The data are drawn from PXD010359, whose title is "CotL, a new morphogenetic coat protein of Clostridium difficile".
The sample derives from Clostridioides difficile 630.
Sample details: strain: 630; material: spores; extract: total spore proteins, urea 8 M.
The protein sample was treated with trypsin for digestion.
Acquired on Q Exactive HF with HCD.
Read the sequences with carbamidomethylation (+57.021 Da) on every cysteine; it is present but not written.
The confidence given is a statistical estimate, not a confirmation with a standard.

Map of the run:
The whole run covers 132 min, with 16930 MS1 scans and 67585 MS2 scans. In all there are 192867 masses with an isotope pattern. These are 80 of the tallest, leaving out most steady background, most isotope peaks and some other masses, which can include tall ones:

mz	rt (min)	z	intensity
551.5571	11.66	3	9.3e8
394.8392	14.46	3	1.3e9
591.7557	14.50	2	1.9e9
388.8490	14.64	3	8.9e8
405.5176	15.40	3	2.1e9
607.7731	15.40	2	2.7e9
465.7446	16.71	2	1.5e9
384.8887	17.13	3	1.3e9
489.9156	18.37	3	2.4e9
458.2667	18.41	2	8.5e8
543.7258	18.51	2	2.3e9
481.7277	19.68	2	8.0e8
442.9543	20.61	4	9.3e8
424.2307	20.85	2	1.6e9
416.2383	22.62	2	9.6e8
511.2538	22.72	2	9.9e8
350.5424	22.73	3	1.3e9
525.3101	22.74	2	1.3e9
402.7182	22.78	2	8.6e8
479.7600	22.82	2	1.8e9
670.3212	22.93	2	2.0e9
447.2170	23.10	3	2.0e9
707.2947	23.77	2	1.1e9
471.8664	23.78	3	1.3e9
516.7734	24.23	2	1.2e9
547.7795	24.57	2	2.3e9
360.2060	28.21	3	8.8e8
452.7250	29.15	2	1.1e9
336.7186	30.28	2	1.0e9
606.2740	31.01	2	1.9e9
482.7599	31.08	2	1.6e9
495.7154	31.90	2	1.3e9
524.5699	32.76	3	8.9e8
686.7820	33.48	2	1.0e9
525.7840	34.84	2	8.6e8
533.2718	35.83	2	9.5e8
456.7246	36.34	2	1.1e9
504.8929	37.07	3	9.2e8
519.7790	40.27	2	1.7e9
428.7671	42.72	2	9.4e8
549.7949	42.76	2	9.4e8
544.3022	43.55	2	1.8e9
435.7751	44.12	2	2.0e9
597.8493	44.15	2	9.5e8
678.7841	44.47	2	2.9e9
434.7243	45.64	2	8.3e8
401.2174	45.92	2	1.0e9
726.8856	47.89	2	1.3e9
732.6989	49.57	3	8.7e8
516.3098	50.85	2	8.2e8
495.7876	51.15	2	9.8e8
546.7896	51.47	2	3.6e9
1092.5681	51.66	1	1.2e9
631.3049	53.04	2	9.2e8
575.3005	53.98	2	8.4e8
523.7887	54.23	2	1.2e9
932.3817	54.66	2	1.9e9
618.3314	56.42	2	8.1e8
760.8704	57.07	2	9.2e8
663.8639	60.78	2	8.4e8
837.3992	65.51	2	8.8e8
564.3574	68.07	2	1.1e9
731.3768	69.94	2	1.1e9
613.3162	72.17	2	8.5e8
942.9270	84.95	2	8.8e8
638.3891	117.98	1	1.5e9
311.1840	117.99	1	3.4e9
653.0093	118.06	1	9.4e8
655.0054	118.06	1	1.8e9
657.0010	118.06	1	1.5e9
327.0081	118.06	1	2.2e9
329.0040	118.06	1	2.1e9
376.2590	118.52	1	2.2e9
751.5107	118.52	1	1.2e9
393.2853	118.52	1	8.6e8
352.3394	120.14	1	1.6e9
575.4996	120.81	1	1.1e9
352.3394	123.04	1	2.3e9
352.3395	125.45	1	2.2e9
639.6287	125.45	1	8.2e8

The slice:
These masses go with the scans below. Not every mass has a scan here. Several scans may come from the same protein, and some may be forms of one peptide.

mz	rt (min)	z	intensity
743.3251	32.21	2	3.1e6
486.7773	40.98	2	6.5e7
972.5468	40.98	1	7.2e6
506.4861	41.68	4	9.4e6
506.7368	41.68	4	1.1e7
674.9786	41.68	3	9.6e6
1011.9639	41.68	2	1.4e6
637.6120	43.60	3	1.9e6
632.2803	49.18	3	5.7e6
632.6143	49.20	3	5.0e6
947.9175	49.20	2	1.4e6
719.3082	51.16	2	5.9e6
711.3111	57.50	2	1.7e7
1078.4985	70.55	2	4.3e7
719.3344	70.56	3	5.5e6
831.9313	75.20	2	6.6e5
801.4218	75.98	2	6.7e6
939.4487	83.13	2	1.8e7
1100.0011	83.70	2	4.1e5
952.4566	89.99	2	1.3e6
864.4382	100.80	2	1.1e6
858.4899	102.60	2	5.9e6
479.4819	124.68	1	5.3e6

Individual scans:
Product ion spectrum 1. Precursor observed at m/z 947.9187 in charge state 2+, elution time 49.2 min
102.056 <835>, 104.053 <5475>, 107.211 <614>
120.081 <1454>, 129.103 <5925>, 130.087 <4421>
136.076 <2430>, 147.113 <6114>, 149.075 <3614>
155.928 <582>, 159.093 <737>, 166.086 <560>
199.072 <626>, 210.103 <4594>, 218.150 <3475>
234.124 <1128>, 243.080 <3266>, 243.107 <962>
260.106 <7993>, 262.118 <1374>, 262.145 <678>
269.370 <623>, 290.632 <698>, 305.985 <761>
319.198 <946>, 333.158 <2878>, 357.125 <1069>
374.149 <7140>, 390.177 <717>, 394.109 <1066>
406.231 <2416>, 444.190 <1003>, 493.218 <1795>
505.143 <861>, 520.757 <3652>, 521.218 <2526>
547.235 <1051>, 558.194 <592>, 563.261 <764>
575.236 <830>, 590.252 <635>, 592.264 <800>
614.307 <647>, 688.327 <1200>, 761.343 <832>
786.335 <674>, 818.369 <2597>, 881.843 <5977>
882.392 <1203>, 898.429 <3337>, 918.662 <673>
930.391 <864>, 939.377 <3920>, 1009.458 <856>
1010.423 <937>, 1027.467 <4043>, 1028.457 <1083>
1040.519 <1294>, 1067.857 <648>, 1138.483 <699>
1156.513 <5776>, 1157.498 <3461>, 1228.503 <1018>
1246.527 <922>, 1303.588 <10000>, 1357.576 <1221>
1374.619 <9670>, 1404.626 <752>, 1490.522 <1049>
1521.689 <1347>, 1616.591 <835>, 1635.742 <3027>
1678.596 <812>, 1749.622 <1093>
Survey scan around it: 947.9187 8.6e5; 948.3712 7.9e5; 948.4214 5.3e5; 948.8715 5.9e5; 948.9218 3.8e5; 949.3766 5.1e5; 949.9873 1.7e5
Fragment annotation: 147.113 = y1 +K; 898.429 = y7; 1027.467 = y8 +E; 1156.513 = y9 +E; 1303.588 = y10 +F; 1374.619 = y11 +A; 1521.689 = y12 +F; 761.343 = y12^2; 1635.742 = y13 +N; 818.369 = y13^2; 882.392 = y14^2 +Q; 260.106 = b2 +MQ; 374.149 = b3 +N; 521.218 = b4 +F; 129.103 = y1-H2O; 130.087 = y1-NH3; 1009.458 = y8-H2O; 243.080 = b2-NH3; 357.125 = b3-NH3; 234.124 = int. NF-CO; 243.107 = int. QN; 262.118 = int. NF; 333.158 = int. NFA; 390.177 = int. QNF; 102.056 = E immonium; 104.053 = M immonium; 120.081 = F immonium; 136.076 = Y immonium
Putative peptide: MQNFAFEESYRETDK [confident, 99%]

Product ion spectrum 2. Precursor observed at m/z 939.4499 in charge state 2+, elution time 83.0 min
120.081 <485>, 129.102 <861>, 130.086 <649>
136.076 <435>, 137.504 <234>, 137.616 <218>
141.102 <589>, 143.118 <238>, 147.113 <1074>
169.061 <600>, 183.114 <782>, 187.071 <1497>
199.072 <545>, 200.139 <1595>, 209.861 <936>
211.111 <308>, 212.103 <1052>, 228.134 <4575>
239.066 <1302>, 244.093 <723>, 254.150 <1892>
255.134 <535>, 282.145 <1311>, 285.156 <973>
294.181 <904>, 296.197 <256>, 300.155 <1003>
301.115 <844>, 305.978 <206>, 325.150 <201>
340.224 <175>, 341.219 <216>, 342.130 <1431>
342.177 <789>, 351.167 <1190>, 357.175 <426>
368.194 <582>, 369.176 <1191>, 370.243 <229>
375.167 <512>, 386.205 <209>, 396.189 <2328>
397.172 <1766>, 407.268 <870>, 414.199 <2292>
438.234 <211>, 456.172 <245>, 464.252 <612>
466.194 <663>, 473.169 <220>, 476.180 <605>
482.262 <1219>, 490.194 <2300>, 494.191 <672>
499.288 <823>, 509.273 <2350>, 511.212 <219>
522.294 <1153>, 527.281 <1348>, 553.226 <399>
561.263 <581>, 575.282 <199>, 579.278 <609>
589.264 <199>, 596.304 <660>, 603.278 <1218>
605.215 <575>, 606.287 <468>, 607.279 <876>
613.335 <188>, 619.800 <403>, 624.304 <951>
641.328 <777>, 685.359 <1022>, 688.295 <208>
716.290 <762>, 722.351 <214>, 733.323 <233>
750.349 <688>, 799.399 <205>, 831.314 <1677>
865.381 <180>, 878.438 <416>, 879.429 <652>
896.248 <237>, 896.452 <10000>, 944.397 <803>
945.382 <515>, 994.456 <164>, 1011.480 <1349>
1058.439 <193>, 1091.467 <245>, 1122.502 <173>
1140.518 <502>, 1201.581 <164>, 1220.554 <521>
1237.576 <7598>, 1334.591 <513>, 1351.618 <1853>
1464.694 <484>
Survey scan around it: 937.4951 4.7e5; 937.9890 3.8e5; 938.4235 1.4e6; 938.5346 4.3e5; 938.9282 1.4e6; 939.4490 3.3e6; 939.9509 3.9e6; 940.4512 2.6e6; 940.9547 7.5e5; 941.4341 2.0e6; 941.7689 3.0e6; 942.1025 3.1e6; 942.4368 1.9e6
Fragment annotation: 147.113 = y1 +K; 294.181 = y2 +F; 407.268 = y3 +L; 522.294 = y4 +D; 685.359 = y5 +Y; 799.399 = y6 +N; 896.452 = y7 +P; 1011.480 = y8 +D; 1140.518 = y9 +E; 1237.576 = y10 +P; 1351.618 = y11 +N; 1464.694 = y12 +L; 187.071 = b2 +EG; 300.155 = b3 +I; 414.199 = b4 +N; 527.281 = b5 +L; 641.328 = b6 +N; 129.102 = y1-H2O; 130.086 = y1-NH3; 878.438 = y7-H2O; 879.429 = y7-NH3; 994.456 = y8-NH3; 1122.502 = y9-H2O; 1220.554 = y10-NH3; 1334.591 = y11-NH3; 169.061 = b2-H2O; 282.145 = b3-H2O; 396.189 = b4-H2O; 397.172 = b4-NH3; 509.273 = b5-H2O; 624.304 = b6-NH3; 386.205 = a4; 499.288 = a5; 613.335 = a6; 200.139 = int. IN-CO; 212.103 = int. NP; 228.134 = int. IN; 285.156 = int. GIN; 341.219 = int. INL; 342.130 = int. PED; 342.177 = int. NLN; 375.167 = int. PNY; 456.172 = int. NPED; 490.194 = int. DPNY; 553.226 = int. PEDPN; 603.278 = int. PNYDL; 716.290 = int. PEDPNY; 750.349 = int. PNYDLF; 120.081 = F immonium; 136.076 = Y immonium
Putative peptide: EGINLNPEDPNYDLFK [confident, 99%]

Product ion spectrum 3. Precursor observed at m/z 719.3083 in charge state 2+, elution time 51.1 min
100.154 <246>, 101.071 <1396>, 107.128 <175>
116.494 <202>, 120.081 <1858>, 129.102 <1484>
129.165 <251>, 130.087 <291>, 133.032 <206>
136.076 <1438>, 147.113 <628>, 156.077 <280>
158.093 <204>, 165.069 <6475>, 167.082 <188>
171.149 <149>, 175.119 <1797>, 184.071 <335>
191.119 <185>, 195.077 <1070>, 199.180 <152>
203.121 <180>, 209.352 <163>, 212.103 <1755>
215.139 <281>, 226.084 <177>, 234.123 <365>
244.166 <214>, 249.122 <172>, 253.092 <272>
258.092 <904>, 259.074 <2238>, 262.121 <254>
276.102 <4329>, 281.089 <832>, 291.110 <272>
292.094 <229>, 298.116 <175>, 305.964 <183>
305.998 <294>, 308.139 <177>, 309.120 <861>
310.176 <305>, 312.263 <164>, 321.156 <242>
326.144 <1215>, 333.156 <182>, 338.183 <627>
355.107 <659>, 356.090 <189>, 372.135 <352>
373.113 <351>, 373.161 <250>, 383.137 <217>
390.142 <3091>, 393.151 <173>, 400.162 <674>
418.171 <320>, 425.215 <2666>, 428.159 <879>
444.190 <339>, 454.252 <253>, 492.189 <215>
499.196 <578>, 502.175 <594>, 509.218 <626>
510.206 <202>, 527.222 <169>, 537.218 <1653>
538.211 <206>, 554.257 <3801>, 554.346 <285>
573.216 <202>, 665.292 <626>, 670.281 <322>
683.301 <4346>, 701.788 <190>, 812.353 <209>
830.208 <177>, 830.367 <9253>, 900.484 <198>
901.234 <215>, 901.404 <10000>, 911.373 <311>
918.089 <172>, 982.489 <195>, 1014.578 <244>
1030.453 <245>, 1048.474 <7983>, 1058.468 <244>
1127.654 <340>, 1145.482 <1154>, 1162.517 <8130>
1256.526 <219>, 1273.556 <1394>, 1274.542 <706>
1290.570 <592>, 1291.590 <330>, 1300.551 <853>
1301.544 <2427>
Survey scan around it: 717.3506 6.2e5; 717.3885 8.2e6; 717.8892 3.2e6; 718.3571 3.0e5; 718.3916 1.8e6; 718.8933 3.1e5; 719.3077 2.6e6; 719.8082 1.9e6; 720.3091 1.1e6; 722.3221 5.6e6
Fragment annotation: 175.119 = y1 +R; 338.183 = y2 +Y; 425.215 = y3 +S; 554.257 = y4 +E; 683.301 = y5 +E; 830.367 = y6 +F; 901.404 = y7 +A; 1048.474 = y8 +F; 1162.517 = y9 +N; 1290.570 = y10 +Q; 276.102 = b2 +M[+15.9949]Q; 390.142 = b3 +N; 537.218 = b4 +F; 158.093 = y1-NH3; 321.156 = y2-NH3; 665.292 = y5-H2O; 812.353 = y6-H2O; 1030.453 = y8-H2O; 1145.482 = y9-NH3; 1273.556 = y10-NH3; 212.103 = b2-CH4SO; 258.092 = b2-H2O; 259.074 = b2-NH3; 326.144 = b3-CH4SO; 372.135 = b3-H2O; 373.113 = b3-NH3; 509.218 = a4; 234.123 = int. NF-CO; 262.121 = int. NF; 333.156 = int. NFA; 101.071 = Q immonium; 120.081 = F immonium; 136.076 = Y immonium
Putative peptide: M[+15.9949]QNFAFEESYR [confident, 99%]

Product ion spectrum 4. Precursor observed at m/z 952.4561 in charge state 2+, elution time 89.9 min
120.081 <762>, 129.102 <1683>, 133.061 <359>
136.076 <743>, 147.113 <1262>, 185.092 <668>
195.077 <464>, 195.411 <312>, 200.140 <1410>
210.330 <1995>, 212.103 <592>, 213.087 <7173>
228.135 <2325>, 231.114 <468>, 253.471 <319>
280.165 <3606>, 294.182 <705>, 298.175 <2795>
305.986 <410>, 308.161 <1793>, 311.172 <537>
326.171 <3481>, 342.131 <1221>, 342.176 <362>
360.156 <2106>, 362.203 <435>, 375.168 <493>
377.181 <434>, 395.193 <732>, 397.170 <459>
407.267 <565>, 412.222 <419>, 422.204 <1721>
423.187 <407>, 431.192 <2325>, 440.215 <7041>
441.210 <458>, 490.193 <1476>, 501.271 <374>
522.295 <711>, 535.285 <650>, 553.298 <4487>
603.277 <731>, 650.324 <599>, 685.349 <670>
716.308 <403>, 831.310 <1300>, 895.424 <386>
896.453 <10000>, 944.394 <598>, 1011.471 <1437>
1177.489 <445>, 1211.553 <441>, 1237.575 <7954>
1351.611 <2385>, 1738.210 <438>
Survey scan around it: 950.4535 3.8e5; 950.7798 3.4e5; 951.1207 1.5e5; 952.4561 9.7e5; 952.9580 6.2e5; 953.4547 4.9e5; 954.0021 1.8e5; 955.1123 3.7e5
Against scan 2, the neutral mass is about 26.01 Da heavier. Recurring here: scan 2's y1, y2, y3, y4, y7, y8, y10 and y11. Moved by the same mass: that scan's b2 to 213.087, b3 to 326.171, b4 to 440.215, b5 to 553.298.
Fragment annotation: 147.113 = y1 +K; 294.182 = y2 +F; 407.267 = y3 +L; 522.295 = y4 +D; 896.453 = y7 +PNY; 1011.471 = y8 +D; 1237.575 = y10 +PE; 1351.611 = y11 +N; 213.087 = b2 +[+26.0157]-EG; 326.171 = b3 +I; 440.215 = b4 +N; 553.298 = b5 +L; 129.102 = y1-H2O; 195.077 = b2-H2O; 308.161 = b3-H2O; 422.204 = b4-H2O; 423.187 = b4-NH3; 535.285 = b5-H2O; 185.092 = a2; 298.175 = a3; 412.222 = a4; 200.140 = int. IN-CO; 212.103 = int. NP; 228.135 = int. IN; 342.131 = int. PED; 342.176 = int. NLN; 375.168 = int. PNY; 490.193 = int. DPNY; 603.277 = int. PNYDL; 120.081 = F immonium; 136.076 = Y immonium
Putative peptide: [+26.0157]-EGINLNPEDPNYDLFK [likely, 80%]

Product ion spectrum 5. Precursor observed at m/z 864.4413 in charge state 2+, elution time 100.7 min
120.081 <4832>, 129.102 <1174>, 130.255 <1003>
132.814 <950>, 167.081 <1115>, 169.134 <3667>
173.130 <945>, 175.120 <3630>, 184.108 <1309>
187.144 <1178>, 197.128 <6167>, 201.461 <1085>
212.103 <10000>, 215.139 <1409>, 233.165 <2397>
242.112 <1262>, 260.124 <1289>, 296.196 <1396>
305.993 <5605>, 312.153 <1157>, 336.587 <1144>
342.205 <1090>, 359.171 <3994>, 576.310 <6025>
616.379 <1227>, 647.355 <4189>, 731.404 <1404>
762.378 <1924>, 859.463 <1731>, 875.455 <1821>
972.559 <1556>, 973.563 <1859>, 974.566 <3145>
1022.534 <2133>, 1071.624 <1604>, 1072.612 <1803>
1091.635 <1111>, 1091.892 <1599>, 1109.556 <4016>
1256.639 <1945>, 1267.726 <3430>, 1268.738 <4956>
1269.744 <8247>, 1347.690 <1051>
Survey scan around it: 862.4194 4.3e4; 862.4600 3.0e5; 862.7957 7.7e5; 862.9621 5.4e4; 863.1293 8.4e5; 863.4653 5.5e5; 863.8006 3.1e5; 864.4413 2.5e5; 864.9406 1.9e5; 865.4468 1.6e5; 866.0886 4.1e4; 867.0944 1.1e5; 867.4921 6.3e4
Fragment annotation: 576.310 = y5; 647.355 = y6 +A; 762.378 = y7 +D; 875.455 = y8 +L; 1022.534 = y9 +F; 1109.556 = y10 +S; 1256.639 = y11 +F; 129.102 = y1-H2O; 233.165 = a2; 359.171 = int. FPN; 120.081 = F immonium
Putative peptide: LFPNFSFLDAPFNAK [confident, 99%]

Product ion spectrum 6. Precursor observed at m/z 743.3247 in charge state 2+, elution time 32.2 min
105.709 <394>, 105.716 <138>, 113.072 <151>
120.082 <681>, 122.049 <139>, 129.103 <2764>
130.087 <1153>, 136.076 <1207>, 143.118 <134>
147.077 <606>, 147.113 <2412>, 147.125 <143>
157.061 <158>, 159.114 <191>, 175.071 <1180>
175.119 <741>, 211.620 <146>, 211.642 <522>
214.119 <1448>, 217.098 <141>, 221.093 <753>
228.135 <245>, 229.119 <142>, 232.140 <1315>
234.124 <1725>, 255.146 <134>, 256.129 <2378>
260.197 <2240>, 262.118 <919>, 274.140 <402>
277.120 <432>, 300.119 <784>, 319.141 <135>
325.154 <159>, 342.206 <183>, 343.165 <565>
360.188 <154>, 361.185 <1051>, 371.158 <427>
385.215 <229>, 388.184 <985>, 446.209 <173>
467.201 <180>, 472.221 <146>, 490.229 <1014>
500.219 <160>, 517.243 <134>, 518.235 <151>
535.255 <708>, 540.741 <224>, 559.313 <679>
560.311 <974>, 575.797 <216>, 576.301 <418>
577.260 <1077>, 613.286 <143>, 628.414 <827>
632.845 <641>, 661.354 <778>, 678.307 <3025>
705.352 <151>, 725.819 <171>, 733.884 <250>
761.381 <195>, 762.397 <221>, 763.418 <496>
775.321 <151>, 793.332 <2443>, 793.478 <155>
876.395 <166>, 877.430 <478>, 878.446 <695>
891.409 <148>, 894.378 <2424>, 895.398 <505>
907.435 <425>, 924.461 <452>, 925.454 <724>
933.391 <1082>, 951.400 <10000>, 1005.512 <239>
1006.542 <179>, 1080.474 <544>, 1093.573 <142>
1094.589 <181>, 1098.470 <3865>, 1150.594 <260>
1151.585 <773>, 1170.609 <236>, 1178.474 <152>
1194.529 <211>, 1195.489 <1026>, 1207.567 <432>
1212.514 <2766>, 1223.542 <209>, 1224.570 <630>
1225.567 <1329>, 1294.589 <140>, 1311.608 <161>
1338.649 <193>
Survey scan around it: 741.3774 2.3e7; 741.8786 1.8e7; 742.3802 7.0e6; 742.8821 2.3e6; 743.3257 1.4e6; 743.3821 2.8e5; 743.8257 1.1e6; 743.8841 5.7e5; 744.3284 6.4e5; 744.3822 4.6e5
Fragment annotation: 175.119 = y1 +R; 232.140 = y2 +G; 361.185 = y3 +E; 490.229 = y4 +E; 577.260 = y5 +S; 678.307 = y6 +T; 793.332 = y7 +D; 894.378 = y8 +T; 951.400 = y9 +G; 1098.470 = y10 +F; 1212.514 = y11 +N; 175.071 = b2 +SS; 274.140 = b3 +V; 388.184 = b4 +N; 535.255 = b5 +F; 472.221 = y4-H2O; 775.321 = y7-H2O; 933.391 = y9-H2O; 467.201 = y9-H2O^2; 1080.474 = y10-H2O; 540.741 = y10-H2O^2; 1195.489 = y11-NH3; 157.061 = b2-H2O; 256.129 = b3-H2O; 371.158 = b4-NH3; 517.243 = b5-H2O; 147.077 = a2; 360.188 = a4; 214.119 = int. VN; 234.124 = int. NF-CO; 262.118 = int. NF; 319.141 = int. NFG; 120.082 = F immonium
Putative peptide: SSVNFGTDTSEEGR [confident, 99%]

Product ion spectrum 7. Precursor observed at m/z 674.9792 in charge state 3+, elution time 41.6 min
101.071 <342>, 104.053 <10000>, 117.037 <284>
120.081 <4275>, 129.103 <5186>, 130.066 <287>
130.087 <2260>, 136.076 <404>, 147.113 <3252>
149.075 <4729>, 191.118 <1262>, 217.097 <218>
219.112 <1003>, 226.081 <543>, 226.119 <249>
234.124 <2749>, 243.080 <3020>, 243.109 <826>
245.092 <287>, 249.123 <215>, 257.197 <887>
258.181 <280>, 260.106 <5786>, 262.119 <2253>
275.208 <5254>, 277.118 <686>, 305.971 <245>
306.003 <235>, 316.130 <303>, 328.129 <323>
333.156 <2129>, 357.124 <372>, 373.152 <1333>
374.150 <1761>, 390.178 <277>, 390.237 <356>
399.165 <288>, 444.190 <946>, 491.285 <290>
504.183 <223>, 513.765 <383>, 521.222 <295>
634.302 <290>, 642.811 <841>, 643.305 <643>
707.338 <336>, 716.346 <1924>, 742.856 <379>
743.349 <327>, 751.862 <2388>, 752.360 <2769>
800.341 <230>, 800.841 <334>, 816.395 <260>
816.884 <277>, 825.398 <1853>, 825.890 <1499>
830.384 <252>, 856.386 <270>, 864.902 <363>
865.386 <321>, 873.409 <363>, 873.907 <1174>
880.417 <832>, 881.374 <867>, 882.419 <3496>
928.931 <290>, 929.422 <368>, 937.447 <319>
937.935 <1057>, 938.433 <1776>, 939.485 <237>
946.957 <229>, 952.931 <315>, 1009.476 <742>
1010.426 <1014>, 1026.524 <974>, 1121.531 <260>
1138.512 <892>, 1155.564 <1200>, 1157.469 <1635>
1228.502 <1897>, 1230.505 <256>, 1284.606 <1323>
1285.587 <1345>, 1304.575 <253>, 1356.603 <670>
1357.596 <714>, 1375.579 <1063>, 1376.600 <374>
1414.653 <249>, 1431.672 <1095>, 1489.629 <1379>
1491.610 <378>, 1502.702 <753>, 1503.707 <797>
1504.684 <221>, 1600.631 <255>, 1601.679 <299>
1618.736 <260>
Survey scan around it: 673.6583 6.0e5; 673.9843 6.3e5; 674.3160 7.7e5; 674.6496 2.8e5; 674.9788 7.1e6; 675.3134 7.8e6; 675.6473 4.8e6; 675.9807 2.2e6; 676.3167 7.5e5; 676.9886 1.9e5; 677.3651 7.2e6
Compared with scan 1, this peptide measures about 128.09 Da heavier. Recurring here: that scan's b2, b3, b4 and y1. Shifted by that mass: scan 1's y7 to 1026.524 (y8 here), y8 to 1155.564 (y9 here), y9 to 1284.606 (y10 here), y10 to 1431.672 (y11 here), y11 to 1502.702 (y12 here).
Fragment annotation: 147.113 = y1 +K; 275.208 = y2 +K; 390.237 = y3 +D; 491.285 = y4 +T; 939.485 = y7 +YRE; 1026.524 = y8 +S; 513.765 = y8^2; 1155.564 = y9 +E; 1284.606 = y10 +E; 642.811 = y10^2; 1431.672 = y11 +F; 716.346 = y11^2; 1502.702 = y12 +A; 751.862 = y12^2; 825.398 = y13^2 +F; 882.419 = y14^2 +N; 260.106 = b2 +MQ; 374.150 = b3 +N; 521.222 = b4 +F; 129.103 = y1-H2O; 130.087 = y1-NH3; 257.197 = y2-H2O; 258.181 = y2-NH3; 634.302 = y10-NH3^2; 1414.653 = y11-NH3; 707.338 = y11-H2O^2; 742.856 = y12-H2O^2; 743.349 = y12-NH3^2; 816.395 = y13-H2O^2; 816.884 = y13-NH3^2; 873.409 = y14-H2O^2; 873.907 = y14-NH3^2; 937.447 = y15-H2O^2; 937.935 = y15-NH3^2; 243.080 = b2-NH3; 357.124 = b3-NH3; 191.118 = int. FA-CO; 219.112 = int. FA; 234.124 = int. NF-CO; 243.109 = int. QN; 249.123 = int. FE-CO; 262.119 = int. NF; 277.118 = int. FE; 333.156 = int. NFA; 390.178 = int. QNF; 101.071 = Q immonium; 104.053 = M immonium; 120.081 = F immonium; 136.076 = Y immonium; 752.360 = y12^2 M+1; 938.433 = y15-NH3^2 M+1; 1503.707 = y12 M+1
Putative peptide: MQNFAFEESYRETDKK [confident, 99%]

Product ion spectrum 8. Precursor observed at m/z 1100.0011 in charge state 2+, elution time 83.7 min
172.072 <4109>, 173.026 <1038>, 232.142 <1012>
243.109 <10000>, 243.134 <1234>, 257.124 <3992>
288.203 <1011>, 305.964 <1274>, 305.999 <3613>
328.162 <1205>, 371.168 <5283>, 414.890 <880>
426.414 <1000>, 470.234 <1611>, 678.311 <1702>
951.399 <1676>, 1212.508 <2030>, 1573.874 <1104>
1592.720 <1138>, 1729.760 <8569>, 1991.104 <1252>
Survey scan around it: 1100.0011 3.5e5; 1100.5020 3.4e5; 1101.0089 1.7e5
Fragment annotation: 232.142 = y2 +GR; 678.311 = y6; 951.399 = y9 +GTD; 1212.508 = y11 +NF; 1729.760 = y16; 172.072 = b2 +[+43.0058]-AG; 243.109 = b3 +A; 371.168 = b4 +Q; 470.234 = b5 +V; 257.124 = int. GAQ
Putative peptide: [+43.0058]-AGAQVPFSSVNFGTDTSEEGR [possible, 40%]

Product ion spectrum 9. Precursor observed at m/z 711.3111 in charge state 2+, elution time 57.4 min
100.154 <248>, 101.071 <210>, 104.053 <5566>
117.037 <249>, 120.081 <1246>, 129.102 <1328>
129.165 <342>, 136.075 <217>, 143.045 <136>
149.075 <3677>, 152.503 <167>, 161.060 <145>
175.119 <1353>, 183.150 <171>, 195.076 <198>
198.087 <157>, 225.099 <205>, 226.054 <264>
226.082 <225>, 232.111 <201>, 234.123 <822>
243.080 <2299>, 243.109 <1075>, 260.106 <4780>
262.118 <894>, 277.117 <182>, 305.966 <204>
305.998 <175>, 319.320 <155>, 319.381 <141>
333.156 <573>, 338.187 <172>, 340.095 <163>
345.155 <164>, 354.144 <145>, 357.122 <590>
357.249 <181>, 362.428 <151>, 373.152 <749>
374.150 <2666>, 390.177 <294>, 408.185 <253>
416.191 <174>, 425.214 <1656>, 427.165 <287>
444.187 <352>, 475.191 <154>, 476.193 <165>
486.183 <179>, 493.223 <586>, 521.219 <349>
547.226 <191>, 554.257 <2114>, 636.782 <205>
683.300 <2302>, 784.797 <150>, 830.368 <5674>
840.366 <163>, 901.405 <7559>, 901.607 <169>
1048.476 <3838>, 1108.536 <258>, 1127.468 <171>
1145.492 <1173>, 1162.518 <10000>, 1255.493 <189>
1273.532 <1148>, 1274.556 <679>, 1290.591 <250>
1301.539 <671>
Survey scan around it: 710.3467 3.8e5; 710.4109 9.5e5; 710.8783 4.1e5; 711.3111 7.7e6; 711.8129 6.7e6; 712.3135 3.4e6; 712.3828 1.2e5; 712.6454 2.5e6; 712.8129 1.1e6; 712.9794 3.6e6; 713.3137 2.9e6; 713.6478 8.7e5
Relative to scan 3, this peptide measures about 15.99 Da lighter. The peaks in common include that scan's y1, y3, y4, y5, y6, y7, y8 and y9. Moved by the same mass: scan 3's b2 to 260.106, b3 to 374.150, b4 to 521.219.
Fragment annotation: 175.119 = y1 +R; 425.214 = y3 +SY; 554.257 = y4 +E; 683.300 = y5 +E; 830.368 = y6 +F; 901.405 = y7 +A; 1048.476 = y8 +F; 1162.518 = y9 +N; 260.106 = b2 +MQ; 374.150 = b3 +N; 521.219 = b4 +F; 408.185 = y3-NH3; 1145.492 = y9-NH3; 636.782 = y10-H2O^2; 243.080 = b2-NH3; 357.122 = b3-NH3; 232.111 = a2; 493.223 = a4; 234.123 = int. NF-CO; 243.109 = int. QN; 262.118 = int. NF; 277.117 = int. FE; 333.156 = int. NFA; 390.177 = int. QNF; 101.071 = Q immonium; 104.053 = M immonium; 120.081 = F immonium; 136.075 = Y immonium
Putative peptide: MQNFAFEESYR [confident, 99%]

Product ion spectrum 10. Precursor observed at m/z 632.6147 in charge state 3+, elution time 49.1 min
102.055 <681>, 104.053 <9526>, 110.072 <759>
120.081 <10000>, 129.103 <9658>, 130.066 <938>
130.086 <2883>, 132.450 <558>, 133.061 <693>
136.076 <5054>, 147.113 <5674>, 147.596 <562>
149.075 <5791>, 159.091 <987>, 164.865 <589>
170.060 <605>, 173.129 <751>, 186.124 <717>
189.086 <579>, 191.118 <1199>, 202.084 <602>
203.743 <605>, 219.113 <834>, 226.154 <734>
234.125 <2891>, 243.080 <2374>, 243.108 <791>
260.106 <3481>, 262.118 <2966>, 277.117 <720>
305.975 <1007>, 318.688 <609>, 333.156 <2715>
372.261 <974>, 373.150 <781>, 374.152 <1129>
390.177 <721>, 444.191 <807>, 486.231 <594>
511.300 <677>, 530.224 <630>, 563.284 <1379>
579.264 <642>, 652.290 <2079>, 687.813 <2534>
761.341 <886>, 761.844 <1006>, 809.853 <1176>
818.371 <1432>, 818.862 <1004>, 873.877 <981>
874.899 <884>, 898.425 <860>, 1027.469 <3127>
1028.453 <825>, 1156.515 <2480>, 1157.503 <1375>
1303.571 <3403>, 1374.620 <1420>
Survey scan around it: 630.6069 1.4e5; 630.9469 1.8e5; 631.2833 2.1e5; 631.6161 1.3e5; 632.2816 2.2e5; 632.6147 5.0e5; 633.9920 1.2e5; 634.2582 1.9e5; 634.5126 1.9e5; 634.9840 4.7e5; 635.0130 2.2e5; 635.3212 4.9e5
Fragment annotation: 147.113 = y1 +K; 898.425 = y7; 1027.469 = y8 +E; 1156.515 = y9 +E; 1303.571 = y10 +F; 652.290 = y10^2; 1374.620 = y11 +A; 687.813 = y11^2; 761.341 = y12^2 +F; 818.371 = y13^2 +N; 260.106 = b2 +MQ; 374.152 = b3 +N; 129.103 = y1-H2O; 130.086 = y1-NH3; 809.853 = y13-NH3^2; 873.877 = y14-NH3^2; 243.080 = b2-NH3; 191.118 = int. FA-CO; 219.113 = int. FA; 234.125 = int. NF-CO; 243.108 = int. QN; 262.118 = int. NF; 277.117 = int. FE; 333.156 = int. NFA; 390.177 = int. QNF; 102.055 = E immonium; 104.053 = M immonium; 120.081 = F immonium; 136.076 = Y immonium; 761.844 = y12^2 M+1
Putative peptide: MQNFAFEESYRETDK picked at isotope +1 [confident, 99%]

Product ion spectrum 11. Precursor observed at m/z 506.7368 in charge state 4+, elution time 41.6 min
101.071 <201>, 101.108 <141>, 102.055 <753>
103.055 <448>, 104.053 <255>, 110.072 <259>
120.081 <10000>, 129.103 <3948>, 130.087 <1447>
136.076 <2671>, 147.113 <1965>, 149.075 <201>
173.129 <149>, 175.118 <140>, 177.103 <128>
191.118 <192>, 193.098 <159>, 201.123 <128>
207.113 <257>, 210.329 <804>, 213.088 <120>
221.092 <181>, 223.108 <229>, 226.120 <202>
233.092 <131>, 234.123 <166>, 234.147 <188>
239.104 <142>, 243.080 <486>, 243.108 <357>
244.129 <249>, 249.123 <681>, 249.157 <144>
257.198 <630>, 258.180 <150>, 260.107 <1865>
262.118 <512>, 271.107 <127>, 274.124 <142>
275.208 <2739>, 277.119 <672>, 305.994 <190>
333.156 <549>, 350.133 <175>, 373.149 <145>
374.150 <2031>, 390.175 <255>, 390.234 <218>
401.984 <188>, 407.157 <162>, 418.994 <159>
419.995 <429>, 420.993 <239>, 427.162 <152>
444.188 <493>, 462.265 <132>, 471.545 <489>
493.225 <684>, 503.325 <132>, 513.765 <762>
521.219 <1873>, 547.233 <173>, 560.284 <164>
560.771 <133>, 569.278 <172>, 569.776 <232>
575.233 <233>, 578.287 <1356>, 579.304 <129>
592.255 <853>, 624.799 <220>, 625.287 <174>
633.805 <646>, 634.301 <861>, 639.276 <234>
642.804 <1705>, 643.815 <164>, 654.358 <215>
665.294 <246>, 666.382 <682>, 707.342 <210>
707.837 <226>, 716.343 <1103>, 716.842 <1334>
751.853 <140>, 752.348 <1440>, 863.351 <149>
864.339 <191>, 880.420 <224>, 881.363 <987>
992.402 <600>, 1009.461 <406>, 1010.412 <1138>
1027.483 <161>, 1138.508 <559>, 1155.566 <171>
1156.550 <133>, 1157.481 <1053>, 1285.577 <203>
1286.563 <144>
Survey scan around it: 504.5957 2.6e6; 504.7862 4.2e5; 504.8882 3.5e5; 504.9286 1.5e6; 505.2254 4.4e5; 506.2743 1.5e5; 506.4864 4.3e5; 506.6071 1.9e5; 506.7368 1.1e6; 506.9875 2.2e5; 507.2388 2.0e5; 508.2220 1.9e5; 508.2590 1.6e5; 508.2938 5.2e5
Fragment annotation: 147.113 = y1 +K; 275.208 = y2 +K; 390.234 = y3 +D; 513.765 = y8^2; 1155.566 = y9 +E; 578.287 = y9^2; 642.804 = y10^2 +E; 716.343 = y11^2 +F; 751.853 = y12^2 +A; 260.107 = b2 +MQ; 374.150 = b3 +N; 521.219 = b4 +F; 592.255 = b5 +A; 129.103 = y1-H2O; 130.087 = y1-NH3; 257.198 = y2-H2O; 258.180 = y2-NH3; 569.278 = y9-H2O^2; 569.776 = y9-NH3^2; 633.805 = y10-H2O^2; 634.301 = y10-NH3^2; 707.342 = y11-H2O^2; 243.080 = b2-NH3; 575.233 = b5-NH3; 493.225 = a4; 234.123 = int. NF-CO; 243.108 = int. QN; 244.129 = int. DK; 249.123 = int. FE-CO; 262.118 = int. NF; 277.119 = int. FE; 333.156 = int. NFA; 390.175 = int. QNF; 101.071 = Q immonium; 101.108 = K immonium; 102.055 = E immonium; 104.053 = M immonium; 120.081 = F immonium; 136.076 = Y immonium; 716.842 = y11^2 M+1; 752.348 = y12^2 M+1
Putative peptide: MQNFAFEESYRETDKK picked at isotope +1 [confident, 99%]

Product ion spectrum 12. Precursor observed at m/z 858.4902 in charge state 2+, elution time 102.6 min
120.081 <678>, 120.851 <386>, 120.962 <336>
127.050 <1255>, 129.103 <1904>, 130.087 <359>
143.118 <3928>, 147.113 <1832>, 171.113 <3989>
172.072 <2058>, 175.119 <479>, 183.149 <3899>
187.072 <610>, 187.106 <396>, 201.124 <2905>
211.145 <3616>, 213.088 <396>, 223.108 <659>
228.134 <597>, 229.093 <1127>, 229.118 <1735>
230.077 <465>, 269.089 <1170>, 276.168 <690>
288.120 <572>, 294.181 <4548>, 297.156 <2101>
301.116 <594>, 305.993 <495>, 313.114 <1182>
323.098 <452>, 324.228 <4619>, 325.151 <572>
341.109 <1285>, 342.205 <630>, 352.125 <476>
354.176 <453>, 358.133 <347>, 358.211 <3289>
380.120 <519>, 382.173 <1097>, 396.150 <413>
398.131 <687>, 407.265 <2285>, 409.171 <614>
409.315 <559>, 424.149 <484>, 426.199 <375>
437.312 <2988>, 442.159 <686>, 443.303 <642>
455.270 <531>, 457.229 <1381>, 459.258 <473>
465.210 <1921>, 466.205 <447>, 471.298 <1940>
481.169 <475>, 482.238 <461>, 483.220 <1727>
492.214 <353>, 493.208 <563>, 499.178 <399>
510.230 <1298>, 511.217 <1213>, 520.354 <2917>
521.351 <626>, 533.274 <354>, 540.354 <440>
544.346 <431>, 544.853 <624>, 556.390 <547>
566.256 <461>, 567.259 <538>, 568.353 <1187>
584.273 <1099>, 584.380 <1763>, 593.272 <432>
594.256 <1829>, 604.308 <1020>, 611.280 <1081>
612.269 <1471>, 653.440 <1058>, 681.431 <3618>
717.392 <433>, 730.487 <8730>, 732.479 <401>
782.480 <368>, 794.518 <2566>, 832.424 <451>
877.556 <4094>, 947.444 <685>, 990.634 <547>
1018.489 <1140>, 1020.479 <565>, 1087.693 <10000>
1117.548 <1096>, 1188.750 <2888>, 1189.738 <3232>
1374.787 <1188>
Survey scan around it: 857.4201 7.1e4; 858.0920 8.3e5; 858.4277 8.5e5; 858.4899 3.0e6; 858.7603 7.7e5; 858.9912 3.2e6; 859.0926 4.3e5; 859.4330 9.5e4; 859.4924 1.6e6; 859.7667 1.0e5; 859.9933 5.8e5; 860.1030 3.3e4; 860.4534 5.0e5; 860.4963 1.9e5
Fragment annotation: 147.113 = y1 +K; 294.181 = y2 +F; 407.265 = y3 +I; 520.354 = y4 +L; 730.487 = y6 +PI; 877.556 = y7 +F; 990.634 = y8 +I; 1087.693 = y9 +P; 544.346 = y9^2; 1188.750 = y10 +T; 171.113 = b2 +GL; 228.134 = b3 +G; 129.103 = y1-H2O; 130.087 = y1-NH3; 325.151 = b4-NH3; 382.173 = b5-NH3; 510.230 = b6-H2O; 511.217 = b6-NH3; 611.280 = b7-H2O; 612.269 = b7-NH3; 143.118 = a2; 229.093 = int. GNG; 288.120 = int. GET; 301.116 = int. NGE; 324.228 = int. PIL; 358.211 = int. PIF; 437.312 = int. PILI; 459.258 = int. TPIF; 471.298 = int. IFPI; 568.353 = int. PIFPI; 584.380 = int. PILIF; 681.431 = int. PIFPIL; 120.081 = F immonium
Putative peptide: GLGNGETPIFPILIFK [confident, 99%]

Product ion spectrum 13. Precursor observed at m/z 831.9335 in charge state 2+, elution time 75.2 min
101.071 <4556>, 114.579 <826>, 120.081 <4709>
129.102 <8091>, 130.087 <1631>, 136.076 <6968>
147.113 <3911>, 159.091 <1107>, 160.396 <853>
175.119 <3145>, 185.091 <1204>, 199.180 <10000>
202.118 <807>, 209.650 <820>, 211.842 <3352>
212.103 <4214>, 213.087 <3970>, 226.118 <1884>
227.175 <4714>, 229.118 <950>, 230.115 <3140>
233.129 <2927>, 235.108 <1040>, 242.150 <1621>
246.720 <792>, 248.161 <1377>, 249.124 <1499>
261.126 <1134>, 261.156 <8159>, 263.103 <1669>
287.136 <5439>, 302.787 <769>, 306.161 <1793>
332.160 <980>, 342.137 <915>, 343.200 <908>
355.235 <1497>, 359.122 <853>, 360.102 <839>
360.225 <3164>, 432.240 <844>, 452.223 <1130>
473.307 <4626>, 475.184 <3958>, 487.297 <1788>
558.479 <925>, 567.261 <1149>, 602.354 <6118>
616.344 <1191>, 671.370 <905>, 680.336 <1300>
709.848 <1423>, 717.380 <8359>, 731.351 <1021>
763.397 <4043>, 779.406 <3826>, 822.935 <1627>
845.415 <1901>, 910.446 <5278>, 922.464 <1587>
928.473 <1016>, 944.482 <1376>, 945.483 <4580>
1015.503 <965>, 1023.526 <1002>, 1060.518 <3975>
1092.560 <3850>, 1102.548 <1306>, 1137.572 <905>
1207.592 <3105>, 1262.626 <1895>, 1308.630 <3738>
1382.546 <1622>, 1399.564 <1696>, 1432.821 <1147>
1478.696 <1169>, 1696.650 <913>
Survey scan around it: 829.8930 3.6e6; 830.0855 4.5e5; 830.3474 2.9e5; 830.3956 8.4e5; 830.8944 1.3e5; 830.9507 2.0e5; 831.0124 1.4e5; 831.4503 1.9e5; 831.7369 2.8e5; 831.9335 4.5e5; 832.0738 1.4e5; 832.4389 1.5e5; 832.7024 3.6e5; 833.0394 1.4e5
Fragment annotation: 147.113 = y1 +K; 261.156 = y2 +N; 360.225 = y3 +V; 473.307 = y4 +L; 602.354 = y5 +E; 717.380 = y6 +D; 945.483 = y8 +ID; 1060.518 = y9 +D; 1207.592 = y10 +F; 1308.630 = y11 +T; 227.175 = b2 +LI; 355.235 = b3 +Q; 129.102 = y1-H2O; 130.087 = y1-NH3; 343.200 = y3-NH3; 709.848 = y12-H2O^2; 928.473 = b8-H2O; 199.180 = a2; 822.935 = prec-H2O^2; 360.102 = int. DDE; 101.071 = Q immonium; 120.081 = F immonium
Putative peptide: LIQTFDIDDELVNK [confident, 99%]

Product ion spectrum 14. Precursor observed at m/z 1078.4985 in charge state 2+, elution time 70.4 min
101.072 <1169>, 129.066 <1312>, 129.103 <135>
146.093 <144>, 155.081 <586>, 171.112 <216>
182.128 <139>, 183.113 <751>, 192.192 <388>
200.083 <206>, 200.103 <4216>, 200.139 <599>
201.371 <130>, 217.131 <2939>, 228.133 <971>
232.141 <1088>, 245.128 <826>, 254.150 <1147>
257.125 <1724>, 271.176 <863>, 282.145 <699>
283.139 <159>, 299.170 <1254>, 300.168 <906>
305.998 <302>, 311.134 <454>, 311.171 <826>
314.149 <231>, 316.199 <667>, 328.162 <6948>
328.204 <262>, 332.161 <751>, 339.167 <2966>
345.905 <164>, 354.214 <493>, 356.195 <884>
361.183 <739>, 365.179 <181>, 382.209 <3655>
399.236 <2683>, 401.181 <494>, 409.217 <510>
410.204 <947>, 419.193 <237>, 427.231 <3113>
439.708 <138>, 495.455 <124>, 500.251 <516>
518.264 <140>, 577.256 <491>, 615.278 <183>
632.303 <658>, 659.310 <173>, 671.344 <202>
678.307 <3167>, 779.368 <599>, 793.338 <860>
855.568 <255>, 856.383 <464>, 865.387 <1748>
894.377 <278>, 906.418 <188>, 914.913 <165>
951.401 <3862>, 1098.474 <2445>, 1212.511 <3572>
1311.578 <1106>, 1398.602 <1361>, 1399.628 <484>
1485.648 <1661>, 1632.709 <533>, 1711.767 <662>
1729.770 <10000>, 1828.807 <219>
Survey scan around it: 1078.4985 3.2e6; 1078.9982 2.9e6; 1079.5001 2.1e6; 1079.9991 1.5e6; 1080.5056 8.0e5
Relative to scan 6, the neutral mass is about 670.35 Da heavier. Recurring here: that scan's y3, y5, y6, y7, y8, y9, y10 and y11.
Fragment annotation: 232.141 = y2 +GR; 361.183 = y3 +E; 577.256 = y5 +SE; 678.307 = y6 +T; 793.338 = y7 +D; 894.377 = y8 +T; 951.401 = y9 +G; 1098.474 = y10 +F; 1212.511 = y11 +N; 1311.578 = y12 +V; 1398.602 = y13 +S; 1485.648 = y14 +S; 1632.709 = y15 +F; 1729.770 = y16 +P; 865.387 = y16^2; 914.913 = y17^2 +V; 129.066 = b2 +AG; 200.103 = b3 +A; 328.162 = b4 +Q; 427.231 = b5 +V; 671.344 = b7 +PF; 1711.767 = y16-H2O; 856.383 = y16-H2O^2; 906.418 = y17-NH3^2; 311.134 = b4-NH3; 409.217 = b5-H2O; 410.204 = b5-NH3; 101.072 = a2; 300.168 = a4; 399.236 = a5; 200.139 = int. QV-CO; 228.133 = int. QV; 245.128 = int. PF; 257.125 = int. GAQ; 299.170 = int. AQV; 314.149 = int. PFS-H2O; 332.161 = int. PFS; 356.195 = int. GAQV; 419.193 = int. PFSS; 518.264 = int. PFSSV; 632.303 = int. PFSSVN
Putative peptide: AGAQVPFSSVNFGTDTSEEGR [confident, 99%]

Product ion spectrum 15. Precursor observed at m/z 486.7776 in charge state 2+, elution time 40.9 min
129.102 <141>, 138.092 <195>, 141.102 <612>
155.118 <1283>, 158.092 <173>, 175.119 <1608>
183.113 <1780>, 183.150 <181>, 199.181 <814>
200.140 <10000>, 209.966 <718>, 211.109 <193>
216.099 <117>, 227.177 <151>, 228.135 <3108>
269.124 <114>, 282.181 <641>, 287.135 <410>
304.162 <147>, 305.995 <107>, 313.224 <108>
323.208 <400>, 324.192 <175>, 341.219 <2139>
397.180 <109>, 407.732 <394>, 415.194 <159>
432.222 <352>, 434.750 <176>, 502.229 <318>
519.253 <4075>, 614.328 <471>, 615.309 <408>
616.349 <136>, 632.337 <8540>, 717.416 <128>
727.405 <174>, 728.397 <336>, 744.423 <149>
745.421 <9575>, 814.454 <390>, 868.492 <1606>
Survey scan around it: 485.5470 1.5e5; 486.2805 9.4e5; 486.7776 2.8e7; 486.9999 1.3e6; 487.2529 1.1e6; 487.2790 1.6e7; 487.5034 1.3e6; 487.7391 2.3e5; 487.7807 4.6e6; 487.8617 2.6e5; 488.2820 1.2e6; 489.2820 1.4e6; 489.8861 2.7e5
Fragment annotation: 175.119 = y1 +R; 304.162 = y2 +E; 432.222 = y3 +Q; 519.253 = y4 +S; 632.337 = y5 +L; 745.421 = y6 +L; 228.135 = b2 +NL; 341.219 = b3 +L; 158.092 = y1-NH3; 287.135 = y2-NH3; 415.194 = y3-NH3; 502.229 = y4-NH3; 614.328 = y5-H2O; 615.309 = y5-NH3; 727.405 = y6-H2O; 728.397 = y6-NH3; 211.109 = b2-NH3; 323.208 = b3-H2O; 324.192 = b3-NH3; 200.140 = a2; 313.224 = a3; 199.181 = int. LL-CO; 216.099 = int. SQ; 227.177 = int. LL
Putative peptide: NLLLSQER [confident, 99%]

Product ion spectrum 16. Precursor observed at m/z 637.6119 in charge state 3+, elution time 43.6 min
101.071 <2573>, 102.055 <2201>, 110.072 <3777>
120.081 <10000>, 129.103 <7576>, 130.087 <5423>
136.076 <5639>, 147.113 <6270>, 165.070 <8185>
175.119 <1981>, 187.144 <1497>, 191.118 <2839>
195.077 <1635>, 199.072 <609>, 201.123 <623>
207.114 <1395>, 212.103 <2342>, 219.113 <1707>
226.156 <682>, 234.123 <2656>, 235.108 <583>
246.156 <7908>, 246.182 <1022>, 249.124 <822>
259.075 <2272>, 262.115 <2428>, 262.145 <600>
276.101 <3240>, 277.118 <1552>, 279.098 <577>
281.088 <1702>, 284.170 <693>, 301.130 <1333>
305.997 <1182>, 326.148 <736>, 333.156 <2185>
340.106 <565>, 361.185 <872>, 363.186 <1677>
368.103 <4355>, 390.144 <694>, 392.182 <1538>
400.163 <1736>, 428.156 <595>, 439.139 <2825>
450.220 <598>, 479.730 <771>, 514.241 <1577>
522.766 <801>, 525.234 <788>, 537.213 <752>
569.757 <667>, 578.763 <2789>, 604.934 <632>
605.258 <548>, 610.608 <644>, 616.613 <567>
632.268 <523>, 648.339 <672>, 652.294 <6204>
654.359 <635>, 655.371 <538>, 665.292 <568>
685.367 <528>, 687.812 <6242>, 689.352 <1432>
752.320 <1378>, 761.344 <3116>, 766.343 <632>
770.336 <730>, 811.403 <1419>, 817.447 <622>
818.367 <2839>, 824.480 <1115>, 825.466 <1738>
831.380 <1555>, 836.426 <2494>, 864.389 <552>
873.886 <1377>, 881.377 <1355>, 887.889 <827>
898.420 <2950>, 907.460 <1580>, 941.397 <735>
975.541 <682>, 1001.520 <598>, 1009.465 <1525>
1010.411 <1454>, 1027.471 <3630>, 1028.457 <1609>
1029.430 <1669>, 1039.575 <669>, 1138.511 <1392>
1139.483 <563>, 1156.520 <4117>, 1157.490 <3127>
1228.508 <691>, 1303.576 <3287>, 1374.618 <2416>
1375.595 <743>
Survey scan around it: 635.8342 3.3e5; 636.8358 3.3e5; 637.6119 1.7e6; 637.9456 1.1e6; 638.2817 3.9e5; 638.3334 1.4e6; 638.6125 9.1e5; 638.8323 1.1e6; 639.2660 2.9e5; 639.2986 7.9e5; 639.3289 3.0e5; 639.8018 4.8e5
Compared with scan 1, this peptide measures about 15.99 Da heavier. Shared peaks include scan 1's y1, y7, y8, y9, y10, y11, y12^2 and y13^2. Shifted by that mass: scan 1's b2 to 276.101, b3 to 390.144, b4 to 537.213.
Fragment annotation: 147.113 = y1 +K; 363.186 = y3 +TD; 648.339 = y5 +RE; 811.403 = y6 +Y; 898.420 = y7 +S; 1027.471 = y8 +E; 514.241 = y8^2; 1156.520 = y9 +E; 578.763 = y9^2; 1303.576 = y10 +F; 652.294 = y10^2; 1374.618 = y11 +A; 687.812 = y11^2; 761.344 = y12^2 +F; 818.367 = y13^2 +N; 276.101 = b2 +M[+15.9949]Q; 390.144 = b3 +N; 537.213 = b4 +F; 129.103 = y1-H2O; 130.087 = y1-NH3; 1009.465 = y8-H2O; 1138.511 = y9-H2O; 1139.483 = y9-NH3; 569.757 = y9-H2O^2; 873.886 = y14-NH3^2; 212.103 = b2-CH4SO; 259.075 = b2-NH3; 326.148 = b3-CH4SO; 191.118 = int. FA-CO; 219.113 = int. FA; 249.124 = int. FE-CO; 277.118 = int. FE; 333.156 = int. NFA; 101.071 = Q immonium; 102.055 = E immonium; 120.081 = F immonium; 136.076 = Y immonium
Putative peptide: M[+15.9949]QNFAFEESYRETDK [confident, 99%]

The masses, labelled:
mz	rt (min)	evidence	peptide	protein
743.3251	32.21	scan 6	SSVNFGTDTSEEGR	nrdD
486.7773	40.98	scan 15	NLLLSQER	nrdD
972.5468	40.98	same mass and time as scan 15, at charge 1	NLLLSQER	nrdD
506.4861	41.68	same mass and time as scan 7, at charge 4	MQNFAFEESYRETDKK	nrdD
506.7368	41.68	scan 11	MQNFAFEESYRETDKK picked at isotope +1	nrdD
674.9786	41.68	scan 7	MQNFAFEESYRETDKK	nrdD
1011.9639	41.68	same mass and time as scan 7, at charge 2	MQNFAFEESYRETDKK	nrdD
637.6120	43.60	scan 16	M[+15.9949]QNFAFEESYRETDK	nrdD
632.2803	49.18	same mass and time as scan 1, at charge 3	MQNFAFEESYRETDK	nrdD
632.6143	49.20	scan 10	MQNFAFEESYRETDK picked at isotope +1	nrdD
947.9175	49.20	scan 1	MQNFAFEESYRETDK	nrdD
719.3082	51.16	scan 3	M[+15.9949]QNFAFEESYR	nrdD
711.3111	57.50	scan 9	MQNFAFEESYR	nrdD
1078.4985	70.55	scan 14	AGAQVPFSSVNFGTDTSEEGR	nrdD
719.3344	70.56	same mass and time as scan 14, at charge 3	AGAQVPFSSVNFGTDTSEEGR	nrdD
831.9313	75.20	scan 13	LIQTFDIDDELVNK	nrdD
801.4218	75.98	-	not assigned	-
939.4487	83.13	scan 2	EGINLNPEDPNYDLFK	nrdD
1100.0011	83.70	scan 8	[+43.0058]-AGAQVPFSSVNFGTDTSEEGR (only a guess)	nrdD, if the peptide is right
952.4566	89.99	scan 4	[+26.0157]-EGINLNPEDPNYDLFK (uncertain)	nrdD, if the peptide is right
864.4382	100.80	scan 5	LFPNFSFLDAPFNAK	nrdD
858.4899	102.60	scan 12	GLGNGETPIFPILIFK	nrdD
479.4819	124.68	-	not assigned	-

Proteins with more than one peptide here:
- Scans 1, 2, 3, 5, 6, 7, 9, 10, 11, 12, 13, 14, 15 and 16: 10 peptides of Anaerobic ribonucleoside triphosphate reductase (nrdD, Q18CJ6). These scans cover residues 304-333, 352-372, 377-400, 403-418 and 428-442 of its 783 residues. Scans 4 and 8 may belong here too.